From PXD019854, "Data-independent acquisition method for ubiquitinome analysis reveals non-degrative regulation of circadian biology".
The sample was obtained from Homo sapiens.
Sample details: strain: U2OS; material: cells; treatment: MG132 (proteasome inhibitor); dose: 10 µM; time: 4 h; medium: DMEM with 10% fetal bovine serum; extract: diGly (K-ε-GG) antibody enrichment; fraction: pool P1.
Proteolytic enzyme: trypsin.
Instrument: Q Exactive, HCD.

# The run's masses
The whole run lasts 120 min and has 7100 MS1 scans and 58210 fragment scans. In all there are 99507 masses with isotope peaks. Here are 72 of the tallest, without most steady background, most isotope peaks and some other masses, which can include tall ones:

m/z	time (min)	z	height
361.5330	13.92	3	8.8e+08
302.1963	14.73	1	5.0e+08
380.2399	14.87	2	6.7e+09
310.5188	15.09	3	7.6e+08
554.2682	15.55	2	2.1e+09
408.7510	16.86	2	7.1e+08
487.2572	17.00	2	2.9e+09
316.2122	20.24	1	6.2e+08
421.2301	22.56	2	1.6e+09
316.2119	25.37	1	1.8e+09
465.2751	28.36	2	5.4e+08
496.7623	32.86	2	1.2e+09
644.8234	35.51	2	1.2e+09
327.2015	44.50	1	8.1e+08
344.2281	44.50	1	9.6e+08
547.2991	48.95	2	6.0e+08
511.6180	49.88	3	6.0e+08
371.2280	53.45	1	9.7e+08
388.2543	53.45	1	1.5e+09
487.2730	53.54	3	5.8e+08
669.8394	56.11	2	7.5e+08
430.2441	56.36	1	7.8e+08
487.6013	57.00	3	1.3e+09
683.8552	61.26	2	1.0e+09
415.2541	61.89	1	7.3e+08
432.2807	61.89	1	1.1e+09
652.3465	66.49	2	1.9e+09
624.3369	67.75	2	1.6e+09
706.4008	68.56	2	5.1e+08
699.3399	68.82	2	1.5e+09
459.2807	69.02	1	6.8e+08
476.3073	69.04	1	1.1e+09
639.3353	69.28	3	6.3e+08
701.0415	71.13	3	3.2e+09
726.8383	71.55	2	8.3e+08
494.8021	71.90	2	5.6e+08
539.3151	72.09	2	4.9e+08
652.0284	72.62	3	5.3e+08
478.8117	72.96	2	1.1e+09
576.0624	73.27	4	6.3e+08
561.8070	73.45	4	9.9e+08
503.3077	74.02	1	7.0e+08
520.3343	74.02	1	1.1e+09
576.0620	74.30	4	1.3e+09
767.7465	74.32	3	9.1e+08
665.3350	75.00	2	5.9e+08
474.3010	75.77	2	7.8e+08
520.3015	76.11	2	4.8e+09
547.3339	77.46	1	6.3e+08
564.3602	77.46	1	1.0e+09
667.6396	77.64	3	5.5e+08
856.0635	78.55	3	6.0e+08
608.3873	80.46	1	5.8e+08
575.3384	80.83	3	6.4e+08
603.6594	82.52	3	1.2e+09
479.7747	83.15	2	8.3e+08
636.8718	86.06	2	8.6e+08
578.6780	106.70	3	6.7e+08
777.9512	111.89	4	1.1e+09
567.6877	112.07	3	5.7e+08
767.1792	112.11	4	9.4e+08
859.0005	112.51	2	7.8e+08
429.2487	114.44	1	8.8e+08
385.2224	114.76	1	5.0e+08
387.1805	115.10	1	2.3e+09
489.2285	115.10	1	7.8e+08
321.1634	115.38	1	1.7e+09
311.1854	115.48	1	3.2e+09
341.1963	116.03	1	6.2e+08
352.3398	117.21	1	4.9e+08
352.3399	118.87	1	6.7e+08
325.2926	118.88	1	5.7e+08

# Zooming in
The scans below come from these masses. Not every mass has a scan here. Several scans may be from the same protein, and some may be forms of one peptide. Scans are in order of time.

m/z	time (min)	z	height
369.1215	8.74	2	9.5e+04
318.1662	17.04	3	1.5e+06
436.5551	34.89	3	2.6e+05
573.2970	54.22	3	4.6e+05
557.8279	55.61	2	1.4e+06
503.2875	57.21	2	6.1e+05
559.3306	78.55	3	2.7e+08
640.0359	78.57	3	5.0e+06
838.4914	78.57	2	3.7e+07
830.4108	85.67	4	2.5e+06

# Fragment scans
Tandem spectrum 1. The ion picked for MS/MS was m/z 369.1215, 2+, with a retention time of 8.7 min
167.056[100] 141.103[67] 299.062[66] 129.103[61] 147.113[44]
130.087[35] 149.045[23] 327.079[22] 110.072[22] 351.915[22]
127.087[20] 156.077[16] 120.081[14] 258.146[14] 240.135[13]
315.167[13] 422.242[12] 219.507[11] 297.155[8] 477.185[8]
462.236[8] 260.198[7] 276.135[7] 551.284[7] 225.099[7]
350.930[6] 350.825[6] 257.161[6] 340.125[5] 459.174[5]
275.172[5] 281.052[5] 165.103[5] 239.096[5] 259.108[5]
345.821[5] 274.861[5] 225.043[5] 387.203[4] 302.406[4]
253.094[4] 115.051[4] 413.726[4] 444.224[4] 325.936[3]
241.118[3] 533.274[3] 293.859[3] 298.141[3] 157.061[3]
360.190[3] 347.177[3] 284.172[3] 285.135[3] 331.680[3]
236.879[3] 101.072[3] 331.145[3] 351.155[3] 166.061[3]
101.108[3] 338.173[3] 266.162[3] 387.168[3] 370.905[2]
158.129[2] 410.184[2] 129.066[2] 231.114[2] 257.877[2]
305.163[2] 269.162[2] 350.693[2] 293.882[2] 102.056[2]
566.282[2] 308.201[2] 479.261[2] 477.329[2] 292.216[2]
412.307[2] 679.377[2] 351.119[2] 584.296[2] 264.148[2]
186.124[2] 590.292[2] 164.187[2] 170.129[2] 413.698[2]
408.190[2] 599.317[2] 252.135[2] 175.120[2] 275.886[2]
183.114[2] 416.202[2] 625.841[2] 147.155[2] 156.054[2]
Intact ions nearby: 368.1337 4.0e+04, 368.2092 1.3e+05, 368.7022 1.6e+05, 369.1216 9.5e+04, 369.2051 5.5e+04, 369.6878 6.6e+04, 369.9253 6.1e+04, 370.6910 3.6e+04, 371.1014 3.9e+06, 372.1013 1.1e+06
Best match: no peptide assigned

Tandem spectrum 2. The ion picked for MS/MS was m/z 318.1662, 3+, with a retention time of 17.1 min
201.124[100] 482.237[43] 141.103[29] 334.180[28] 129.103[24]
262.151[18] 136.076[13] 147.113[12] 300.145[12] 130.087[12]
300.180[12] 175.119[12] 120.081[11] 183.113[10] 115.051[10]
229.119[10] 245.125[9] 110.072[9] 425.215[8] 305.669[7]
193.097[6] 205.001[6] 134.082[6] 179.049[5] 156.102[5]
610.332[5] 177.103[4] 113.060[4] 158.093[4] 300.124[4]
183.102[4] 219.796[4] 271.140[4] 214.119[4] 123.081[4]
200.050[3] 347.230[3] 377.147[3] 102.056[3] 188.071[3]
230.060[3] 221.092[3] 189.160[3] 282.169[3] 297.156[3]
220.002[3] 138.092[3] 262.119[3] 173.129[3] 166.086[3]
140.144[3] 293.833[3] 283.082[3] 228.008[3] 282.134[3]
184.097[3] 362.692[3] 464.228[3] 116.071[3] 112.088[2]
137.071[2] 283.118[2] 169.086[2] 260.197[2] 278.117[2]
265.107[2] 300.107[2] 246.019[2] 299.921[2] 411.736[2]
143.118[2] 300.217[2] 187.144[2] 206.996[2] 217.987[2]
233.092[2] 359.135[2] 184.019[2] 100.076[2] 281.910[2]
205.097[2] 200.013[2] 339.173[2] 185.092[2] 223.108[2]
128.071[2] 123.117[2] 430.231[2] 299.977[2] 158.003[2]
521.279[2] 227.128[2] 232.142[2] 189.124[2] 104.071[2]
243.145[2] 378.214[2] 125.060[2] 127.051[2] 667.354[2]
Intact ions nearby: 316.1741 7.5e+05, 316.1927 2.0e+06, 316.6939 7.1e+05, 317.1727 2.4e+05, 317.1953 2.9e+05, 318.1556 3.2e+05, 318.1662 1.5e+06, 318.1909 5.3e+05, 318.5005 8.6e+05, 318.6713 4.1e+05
Best match: DLK[GG]GYSR - probable, 85%
Peak annotations:
- 175.119: y1 +R
- 262.151: y2 +S
- 425.215: y3 +Y
- 482.237: y4 +G
- 362.692: y5(2+) +K[GG]
- 229.119: b2 +DL
- 158.093: y1-NH3
- 245.125: y2-NH3
- 464.228: y4-H2O
- 227.128: b3-H2O(2+)
- 201.124: a2
- 112.088: immonium R-NH3
- 136.076: immonium Y

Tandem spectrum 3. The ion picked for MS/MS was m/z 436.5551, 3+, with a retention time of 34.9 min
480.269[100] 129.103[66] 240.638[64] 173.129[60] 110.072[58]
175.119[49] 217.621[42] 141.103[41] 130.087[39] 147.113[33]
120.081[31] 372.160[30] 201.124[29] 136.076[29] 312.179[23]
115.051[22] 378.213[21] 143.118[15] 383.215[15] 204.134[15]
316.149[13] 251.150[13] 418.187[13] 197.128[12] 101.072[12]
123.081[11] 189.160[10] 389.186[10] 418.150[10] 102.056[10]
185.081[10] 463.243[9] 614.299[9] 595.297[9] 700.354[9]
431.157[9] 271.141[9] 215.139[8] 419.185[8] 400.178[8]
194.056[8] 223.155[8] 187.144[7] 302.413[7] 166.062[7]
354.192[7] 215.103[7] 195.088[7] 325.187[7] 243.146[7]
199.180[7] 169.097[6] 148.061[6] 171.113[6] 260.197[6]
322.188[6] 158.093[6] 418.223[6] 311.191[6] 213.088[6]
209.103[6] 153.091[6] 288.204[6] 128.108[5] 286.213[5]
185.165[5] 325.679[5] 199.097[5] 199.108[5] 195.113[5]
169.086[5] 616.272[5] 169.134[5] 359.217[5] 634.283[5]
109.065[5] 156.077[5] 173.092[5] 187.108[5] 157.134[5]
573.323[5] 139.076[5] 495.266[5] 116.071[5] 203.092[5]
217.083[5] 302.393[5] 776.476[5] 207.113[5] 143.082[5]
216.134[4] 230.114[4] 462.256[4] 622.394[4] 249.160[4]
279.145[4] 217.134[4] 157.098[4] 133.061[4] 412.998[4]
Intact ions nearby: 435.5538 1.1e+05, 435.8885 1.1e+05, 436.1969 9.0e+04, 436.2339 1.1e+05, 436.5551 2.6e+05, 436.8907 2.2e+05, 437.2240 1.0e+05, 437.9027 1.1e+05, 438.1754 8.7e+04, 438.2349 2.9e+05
Best match: [Gln->pyro-Glu]-QLM[Oxidation]K[GG]VDPAHR - confident, 99%
Peak annotations:
- 175.119: y1 +R
- 312.179: y2 +H
- 383.215: y3 +A
- 480.269: y4 +P
- 240.638: y4(2+)
- 595.297: y5 +D
- 372.160: b3 +[Gln->pyro-Glu]-QLM[Oxidation]
- 614.299: b4 +K[GG]
- 158.093: y1-NH3
- 462.256: y4-H2O
- 463.243: y4-NH3
- 207.113: b2-H2O
- 197.128: a2
- 101.072: immonium Q
- 110.072: immonium H

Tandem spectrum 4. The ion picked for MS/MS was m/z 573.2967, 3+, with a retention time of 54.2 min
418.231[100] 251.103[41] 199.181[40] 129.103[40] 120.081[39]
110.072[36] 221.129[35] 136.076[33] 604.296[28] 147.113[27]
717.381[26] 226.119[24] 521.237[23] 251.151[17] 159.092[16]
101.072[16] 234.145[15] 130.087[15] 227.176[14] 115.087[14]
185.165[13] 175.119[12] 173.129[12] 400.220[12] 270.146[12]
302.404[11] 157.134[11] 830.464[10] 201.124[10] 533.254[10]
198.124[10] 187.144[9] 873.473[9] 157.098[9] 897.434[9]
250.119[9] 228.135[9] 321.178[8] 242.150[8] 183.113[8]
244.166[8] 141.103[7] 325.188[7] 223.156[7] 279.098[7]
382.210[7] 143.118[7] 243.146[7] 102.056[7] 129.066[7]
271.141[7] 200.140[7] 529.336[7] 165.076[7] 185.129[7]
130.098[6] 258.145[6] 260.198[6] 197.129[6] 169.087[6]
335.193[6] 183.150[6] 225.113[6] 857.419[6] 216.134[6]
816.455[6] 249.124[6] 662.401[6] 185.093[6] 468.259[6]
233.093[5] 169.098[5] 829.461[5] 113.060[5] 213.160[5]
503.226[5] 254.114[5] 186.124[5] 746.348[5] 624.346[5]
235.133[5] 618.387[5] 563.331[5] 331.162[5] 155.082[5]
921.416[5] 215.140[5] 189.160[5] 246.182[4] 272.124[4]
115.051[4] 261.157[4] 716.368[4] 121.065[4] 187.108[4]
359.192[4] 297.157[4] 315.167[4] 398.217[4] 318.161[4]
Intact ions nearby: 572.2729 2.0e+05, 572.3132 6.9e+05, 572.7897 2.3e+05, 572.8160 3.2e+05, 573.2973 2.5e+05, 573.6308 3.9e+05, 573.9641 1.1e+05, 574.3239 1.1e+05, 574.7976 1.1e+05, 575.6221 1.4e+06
Best match: DYK[GG]PQVGVIADPSSK - confident, 99%
Peak annotations:
- 147.113: y1 +K
- 234.145: y2 +S
- 321.178: y3 +S
- 418.231: y4 +P
- 533.254: y5 +D
- 604.296: y6 +A
- 717.381: y7 +I
- 359.192: y7(2+)
- 816.455: y8 +V
- 873.473: y9 +G
- 279.098: b2 +DY
- 521.237: b3 +K[GG]
- 746.348: b5 +PQ
- 129.103: y1-H2O
- 130.087: y1-NH3
- 216.134: y2-H2O
- 400.220: y4-H2O
- 503.226: b3-H2O
- 251.103: a2
- 254.114: internal PSS-H2O
- 272.124: internal PSS
- 325.188: internal PQV
- 382.210: internal PQVG
- 468.259: internal K[GG]PQ
- 101.072: immonium Q
- 136.076: immonium Y

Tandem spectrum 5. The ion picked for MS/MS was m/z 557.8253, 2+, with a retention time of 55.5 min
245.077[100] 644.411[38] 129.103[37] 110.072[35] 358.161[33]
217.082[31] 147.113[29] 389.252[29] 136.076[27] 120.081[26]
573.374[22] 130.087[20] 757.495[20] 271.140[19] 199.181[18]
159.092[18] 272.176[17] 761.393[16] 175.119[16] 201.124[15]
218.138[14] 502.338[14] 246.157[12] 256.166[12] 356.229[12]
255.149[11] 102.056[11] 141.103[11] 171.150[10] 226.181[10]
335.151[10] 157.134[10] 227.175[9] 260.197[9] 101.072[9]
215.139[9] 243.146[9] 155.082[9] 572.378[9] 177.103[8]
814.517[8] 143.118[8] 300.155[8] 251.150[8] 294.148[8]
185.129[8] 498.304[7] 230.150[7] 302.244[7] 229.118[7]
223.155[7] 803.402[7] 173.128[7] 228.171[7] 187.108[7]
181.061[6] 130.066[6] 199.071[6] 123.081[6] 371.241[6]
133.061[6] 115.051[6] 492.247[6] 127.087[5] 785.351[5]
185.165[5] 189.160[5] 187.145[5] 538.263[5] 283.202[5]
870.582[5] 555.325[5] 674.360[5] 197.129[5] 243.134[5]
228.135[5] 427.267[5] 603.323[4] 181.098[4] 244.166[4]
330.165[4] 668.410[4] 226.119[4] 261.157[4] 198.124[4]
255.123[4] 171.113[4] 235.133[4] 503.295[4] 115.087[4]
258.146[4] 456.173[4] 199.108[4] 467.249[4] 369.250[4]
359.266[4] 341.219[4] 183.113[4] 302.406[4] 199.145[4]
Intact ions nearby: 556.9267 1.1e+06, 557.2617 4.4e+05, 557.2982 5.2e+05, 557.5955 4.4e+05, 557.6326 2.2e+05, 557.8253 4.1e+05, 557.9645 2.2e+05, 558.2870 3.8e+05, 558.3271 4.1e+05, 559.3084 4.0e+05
Best match: DELLAAIK[GG]K - confident, 99%
Peak annotations:
- 147.113: y1 +K
- 389.252: y2 +K[GG]
- 502.338: y3 +I
- 573.374: y4 +A
- 644.411: y5 +A
- 757.495: y6 +L
- 870.582: y7 +L
- 245.077: b2 +DE
- 358.161: b3 +L
- 129.103: y1-H2O
- 130.087: y1-NH3
- 371.241: y2-H2O
- 217.082: a2
- 330.165: a3
- 256.166: internal LAA
- 369.250: internal LLAA
- 427.267: internal AIK[GG]
- 498.304: internal AAIK[GG]
- 102.056: immonium E

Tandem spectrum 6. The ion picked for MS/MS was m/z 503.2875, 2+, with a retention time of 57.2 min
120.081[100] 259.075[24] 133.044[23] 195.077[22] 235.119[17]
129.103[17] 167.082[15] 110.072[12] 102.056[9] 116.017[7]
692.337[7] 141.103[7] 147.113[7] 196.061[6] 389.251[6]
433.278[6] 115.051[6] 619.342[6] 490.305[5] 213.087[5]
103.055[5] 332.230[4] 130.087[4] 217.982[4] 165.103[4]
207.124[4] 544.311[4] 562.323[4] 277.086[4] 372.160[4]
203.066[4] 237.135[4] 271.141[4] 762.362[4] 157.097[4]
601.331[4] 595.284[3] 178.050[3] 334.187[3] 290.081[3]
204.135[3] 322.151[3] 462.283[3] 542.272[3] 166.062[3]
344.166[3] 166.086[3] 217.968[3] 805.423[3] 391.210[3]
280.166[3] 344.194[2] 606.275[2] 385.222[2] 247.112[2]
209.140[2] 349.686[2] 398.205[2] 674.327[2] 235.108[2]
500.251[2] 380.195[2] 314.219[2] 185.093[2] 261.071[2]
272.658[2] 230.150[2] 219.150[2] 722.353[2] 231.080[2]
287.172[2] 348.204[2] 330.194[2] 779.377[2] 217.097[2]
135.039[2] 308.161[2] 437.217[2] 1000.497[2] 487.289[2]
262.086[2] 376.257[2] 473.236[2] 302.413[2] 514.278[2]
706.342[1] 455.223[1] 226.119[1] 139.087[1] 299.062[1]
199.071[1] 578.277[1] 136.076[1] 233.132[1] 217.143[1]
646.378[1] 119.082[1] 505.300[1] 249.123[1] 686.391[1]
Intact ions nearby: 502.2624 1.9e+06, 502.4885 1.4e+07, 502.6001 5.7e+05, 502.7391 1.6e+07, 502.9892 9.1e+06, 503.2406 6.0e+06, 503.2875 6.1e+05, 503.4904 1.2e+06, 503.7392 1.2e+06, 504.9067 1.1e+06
Best match: VM[Oxidation]ILITDGK - unlikely, 25%
Peak annotations:
- 147.113: y1 +K
- 204.135: y2 +G
- 646.378: y6
- 247.112: b2 +VM[Oxidation]
- 129.103: y1-H2O
- 130.087: y1-NH3

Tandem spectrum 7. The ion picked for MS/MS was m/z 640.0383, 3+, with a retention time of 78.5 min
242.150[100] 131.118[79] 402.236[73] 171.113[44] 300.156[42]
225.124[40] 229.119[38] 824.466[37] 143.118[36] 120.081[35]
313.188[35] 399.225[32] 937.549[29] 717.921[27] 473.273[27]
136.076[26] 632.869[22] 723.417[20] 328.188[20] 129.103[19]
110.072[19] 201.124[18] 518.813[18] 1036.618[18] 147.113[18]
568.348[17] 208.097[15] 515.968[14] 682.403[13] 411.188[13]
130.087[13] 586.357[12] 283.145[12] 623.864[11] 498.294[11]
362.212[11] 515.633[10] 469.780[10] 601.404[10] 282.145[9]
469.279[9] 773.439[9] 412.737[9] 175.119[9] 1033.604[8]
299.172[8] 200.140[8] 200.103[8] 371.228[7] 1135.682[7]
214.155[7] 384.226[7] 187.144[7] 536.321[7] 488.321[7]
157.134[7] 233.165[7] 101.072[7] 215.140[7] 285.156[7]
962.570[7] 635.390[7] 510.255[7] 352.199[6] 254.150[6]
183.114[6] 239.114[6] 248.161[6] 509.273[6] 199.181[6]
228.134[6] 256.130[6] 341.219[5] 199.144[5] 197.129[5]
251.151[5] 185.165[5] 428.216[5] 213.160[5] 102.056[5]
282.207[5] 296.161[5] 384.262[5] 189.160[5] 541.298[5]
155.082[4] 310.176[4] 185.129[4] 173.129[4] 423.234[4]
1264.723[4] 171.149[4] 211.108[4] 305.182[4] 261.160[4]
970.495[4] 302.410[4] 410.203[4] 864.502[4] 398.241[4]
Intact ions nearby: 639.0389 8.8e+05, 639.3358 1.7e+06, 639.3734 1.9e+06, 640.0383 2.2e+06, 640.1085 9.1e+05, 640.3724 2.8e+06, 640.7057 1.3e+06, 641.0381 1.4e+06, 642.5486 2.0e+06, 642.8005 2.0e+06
Best match: K[GG]LQAVEVVITHLAPGTK - probable, 90%
Peak annotations:
- 147.113: y1 +K
- 248.161: y2 +T
- 305.182: y3 +G
- 402.236: y4 +P
- 473.273: y5 +A
- 586.357: y6 +L
- 723.417: y7 +H
- 362.212: y7(2+)
- 824.466: y8 +T
- 412.737: y8(2+)
- 937.549: y9 +I
- 469.279: y9(2+)
- 1036.618: y10 +V
- 518.813: y10(2+)
- 1135.682: y11 +V
- 568.348: y11(2+)
- 1264.723: y12 +E
- 632.869: y12(2+)
- 682.403: y13(2+) +V
- 717.921: y14(2+) +A
- 129.103: y1-H2O
- 130.087: y1-NH3
- 384.226: y4-H2O
- 228.134: y5-H2O(2+)
- 623.864: y12-H2O(2+)
- 773.439: y15-NH3(2+)
- 864.502: b7-H2O
- 256.130: internal PGT
- 282.145: internal AVE-H2O
- 299.172: internal QAV
- 300.156: internal AVE
- 310.176: internal VEV-H2O
- 313.188: internal LQA
- 328.188: internal VEV
- 352.199: internal ITH
- 399.225: internal AVEV
- 423.234: internal THLA
- 428.216: internal QAVE
- 101.072: immonium Q
- 102.056: immonium E
- 110.072: immonium H
- 469.780: y9(2+) iso1

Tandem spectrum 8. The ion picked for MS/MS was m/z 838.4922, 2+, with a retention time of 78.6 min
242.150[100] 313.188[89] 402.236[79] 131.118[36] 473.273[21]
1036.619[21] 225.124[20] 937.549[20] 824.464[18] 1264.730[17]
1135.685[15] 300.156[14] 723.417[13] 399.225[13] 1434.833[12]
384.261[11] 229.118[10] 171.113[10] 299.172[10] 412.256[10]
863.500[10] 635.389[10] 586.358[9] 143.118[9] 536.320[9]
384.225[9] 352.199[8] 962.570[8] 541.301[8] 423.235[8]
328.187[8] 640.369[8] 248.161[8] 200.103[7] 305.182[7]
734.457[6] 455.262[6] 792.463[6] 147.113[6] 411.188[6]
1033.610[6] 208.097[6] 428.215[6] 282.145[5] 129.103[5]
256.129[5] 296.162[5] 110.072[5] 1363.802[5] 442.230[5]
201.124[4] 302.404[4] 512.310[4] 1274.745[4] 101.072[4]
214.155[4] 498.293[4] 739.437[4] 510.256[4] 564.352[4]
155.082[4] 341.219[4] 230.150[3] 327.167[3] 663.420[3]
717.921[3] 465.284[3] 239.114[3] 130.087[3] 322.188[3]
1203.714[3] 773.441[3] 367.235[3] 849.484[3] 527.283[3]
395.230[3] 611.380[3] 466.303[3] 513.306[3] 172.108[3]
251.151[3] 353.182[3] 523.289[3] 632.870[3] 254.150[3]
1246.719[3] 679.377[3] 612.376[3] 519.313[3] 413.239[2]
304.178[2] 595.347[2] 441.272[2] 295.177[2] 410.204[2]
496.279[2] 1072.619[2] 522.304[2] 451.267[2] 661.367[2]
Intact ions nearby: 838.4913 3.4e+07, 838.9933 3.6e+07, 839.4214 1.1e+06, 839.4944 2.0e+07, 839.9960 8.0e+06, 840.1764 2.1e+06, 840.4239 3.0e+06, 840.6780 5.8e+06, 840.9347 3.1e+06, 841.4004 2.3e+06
Relative to scan 7, the neutral mass is about 242.12 Da lighter. The peaks in common include scan 7's y7, y8, y9, y10, y11, y12, y12(2+) and y14(2+).
Best match: LQAVEVVITHLAPGTK - confident, 99%
Peak annotations:
- 147.113: y1 +K
- 248.161: y2 +T
- 305.182: y3 +G
- 402.236: y4 +P
- 473.273: y5 +A
- 586.358: y6 +L
- 723.417: y7 +H
- 824.464: y8 +T
- 937.549: y9 +I
- 1036.619: y10 +V
- 1135.685: y11 +V
- 1264.730: y12 +E
- 632.870: y12(2+)
- 1363.802: y13 +V
- 1434.833: y14 +A
- 717.921: y14(2+)
- 242.150: b2 +LQ
- 313.188: b3 +A
- 412.256: b4 +V
- 541.301: b5 +E
- 640.369: b6 +V
- 739.437: b7 +V
- 1203.714: b11
- 1274.745: b12 +A
- 129.103: y1-H2O
- 130.087: y1-NH3
- 230.150: y2-H2O
- 384.225: y4-H2O
- 455.262: y5-H2O
- 1246.719: y12-H2O
- 773.441: y15-NH3(2+)
- 225.124: b2-NH3
- 295.177: b3-H2O
- 296.162: b3-NH3
- 395.230: b4-NH3
- 523.289: b5-H2O
- 1072.619: b10-H2O
- 214.155: a2
- 384.261: a4
- 513.306: a5
- 612.376: a6
- 143.118: internal AV-CO
- 155.082: internal PG
- 171.113: internal AV
- 172.108: internal QA-CO
- 200.103: internal QA
- 201.124: internal VE-CO
- 229.118: internal VE
- 239.114: internal TH
- 251.151: internal HL
- 256.129: internal PGT
- 282.145: internal AVE-H2O
- 299.172: internal QAV
- 300.156: internal AVE
- 322.188: internal HLA
- 327.167: internal APGT
- 328.187: internal VEV
- 352.199: internal ITH
- 399.225: internal AVEV
- 423.235: internal THLA
- 428.215: internal QAVE
- 441.272: internal EVVI
- 451.267: internal VITH
- 465.284: internal ITHL
- 101.072: immonium Q
- 110.072: immonium H

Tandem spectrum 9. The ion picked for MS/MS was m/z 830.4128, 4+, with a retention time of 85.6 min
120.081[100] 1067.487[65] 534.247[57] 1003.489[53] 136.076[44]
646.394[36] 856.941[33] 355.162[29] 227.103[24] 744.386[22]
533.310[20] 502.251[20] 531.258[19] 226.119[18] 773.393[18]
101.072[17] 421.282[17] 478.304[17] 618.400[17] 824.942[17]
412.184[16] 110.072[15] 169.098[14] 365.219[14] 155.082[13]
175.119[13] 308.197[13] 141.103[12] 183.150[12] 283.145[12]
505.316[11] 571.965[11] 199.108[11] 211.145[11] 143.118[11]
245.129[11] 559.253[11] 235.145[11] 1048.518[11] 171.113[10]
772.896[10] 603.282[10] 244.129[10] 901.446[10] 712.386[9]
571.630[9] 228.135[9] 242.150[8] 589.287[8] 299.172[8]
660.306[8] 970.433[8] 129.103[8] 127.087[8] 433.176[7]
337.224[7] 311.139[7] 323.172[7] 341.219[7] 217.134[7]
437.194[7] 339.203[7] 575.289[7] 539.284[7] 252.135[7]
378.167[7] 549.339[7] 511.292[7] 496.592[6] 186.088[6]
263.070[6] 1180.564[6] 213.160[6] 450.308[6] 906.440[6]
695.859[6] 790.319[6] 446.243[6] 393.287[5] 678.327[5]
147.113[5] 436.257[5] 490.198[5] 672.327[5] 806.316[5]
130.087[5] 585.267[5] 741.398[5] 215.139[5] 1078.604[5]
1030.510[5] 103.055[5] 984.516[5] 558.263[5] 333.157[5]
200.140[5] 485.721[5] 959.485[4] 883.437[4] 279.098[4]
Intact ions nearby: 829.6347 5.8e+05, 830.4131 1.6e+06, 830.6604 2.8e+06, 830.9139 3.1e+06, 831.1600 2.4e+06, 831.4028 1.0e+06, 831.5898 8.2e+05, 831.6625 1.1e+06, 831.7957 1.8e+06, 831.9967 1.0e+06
Best match: VAM[Oxidation]DGLGLQFPEQGFPAGPPLLPPHM[Oxidation]GGHYR - confident, 99%
Peak annotations:
- 175.119: y1 +R
- 589.287: y5
- 437.194: y7(2+) +HM[Oxidation]
- 970.433: y8 +P
- 485.721: y8(2+)
- 1067.487: y9 +P
- 534.247: y9(2+)
- 1180.564: y10 +L
- 695.859: y12(2+) +PL
- 744.386: y13(2+) +P
- 496.592: y13(3+)
- 772.896: y14(2+) +G
- 539.284: y15(3+) +A
- 856.941: y16(2+) +P
- 571.630: y16(3+)
- 171.113: b2 +VA
- 433.176: b4 +M[Oxidation]D
- 490.198: b5 +G
- 603.282: b6 +L
- 660.306: b7 +G
- 773.393: b8 +L
- 901.446: b9 +Q
- 1048.518: b10 +F
- 672.327: y6-CH4SO
- 906.440: y8-CH4SO
- 1003.489: y9-CH4SO
- 502.251: y9-CH4SO(2+)
- 712.386: y13-CH4SO(2+)
- 824.942: y16-CH4SO(2+)
- 585.267: b6-H2O
- 883.437: b9-H2O
- 984.516: b10-CH4SO
- 1030.510: b10-H2O
- 143.118: a2
- 575.289: a6
- 127.087: internal GP-CO
- 141.103: internal PA-CO
- 155.082: internal GP
- 169.098: internal PA
- 183.150: internal PL-CO
- 186.088: internal QG
- 199.108: internal PE-CO
- 211.145: internal PL
- 217.134: internal FP-CO
- 226.119: internal PAG
- 227.103: internal PE
- 228.135: internal GLG
- 242.150: internal LQ
- 245.129: internal FP
- 252.135: internal GPP
- 263.070: internal M[Oxidation]D
- 299.172: internal GLQ
- 308.197: internal PPL
- 323.172: internal PAGP
- 333.157: internal QGF
- 341.219: internal GLGL
- 355.162: internal PEQ
- 365.219: internal GPPL
- 412.184: internal PEQG
- 421.282: internal PPLL
- 446.243: internal GLQF
- 533.310: internal PAGPPL
- 559.253: internal PEQGF
- 101.072: immonium Q
- 110.072: immonium H
- 120.081: immonium F
- 136.076: immonium Y
- 571.965: y16(3+) iso1

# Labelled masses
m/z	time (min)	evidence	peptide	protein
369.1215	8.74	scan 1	unassigned	-
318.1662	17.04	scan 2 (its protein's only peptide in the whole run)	DLK[GG]GYSR	TRIM45 (rests on one peptide)
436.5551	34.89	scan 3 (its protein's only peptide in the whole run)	[Gln->pyro-Glu]-QLM[Oxidation]K[GG]VDPAHR	STK33 (rests on one peptide)
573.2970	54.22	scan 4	DYK[GG]PQVGVIADPSSK	COL12A1
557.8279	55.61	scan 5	DELLAAIK[GG]K	COL12A1
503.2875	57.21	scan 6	VM[Oxidation]ILITDGK (only a guess)	COL12A1, if the peptide is right
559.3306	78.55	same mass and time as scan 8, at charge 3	LQAVEVVITHLAPGTK	CARHSP1
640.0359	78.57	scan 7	K[GG]LQAVEVVITHLAPGTK	CARHSP1
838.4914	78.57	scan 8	LQAVEVVITHLAPGTK	CARHSP1
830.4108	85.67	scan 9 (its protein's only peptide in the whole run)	VAM[Oxidation]DGLGLQFPEQGFPAGPPLLPPHM[Oxidation]GGHYR	SOX17 (rests on one peptide)

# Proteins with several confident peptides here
- Scans 4 and 5: 2 peptides of Collagen alpha-1(XII) chain (COL12A1, Q99715). These scans cover residues 201-209 and 2603-2617 of its 3063 residues. Scan 6 may belong here too.
- Scans 7 and 8: 2 peptides of Calcium-regulated heat-stable protein 1 (CARHSP1, Q9Y2V2). These scans cover residues 120-136 of its 147 residues.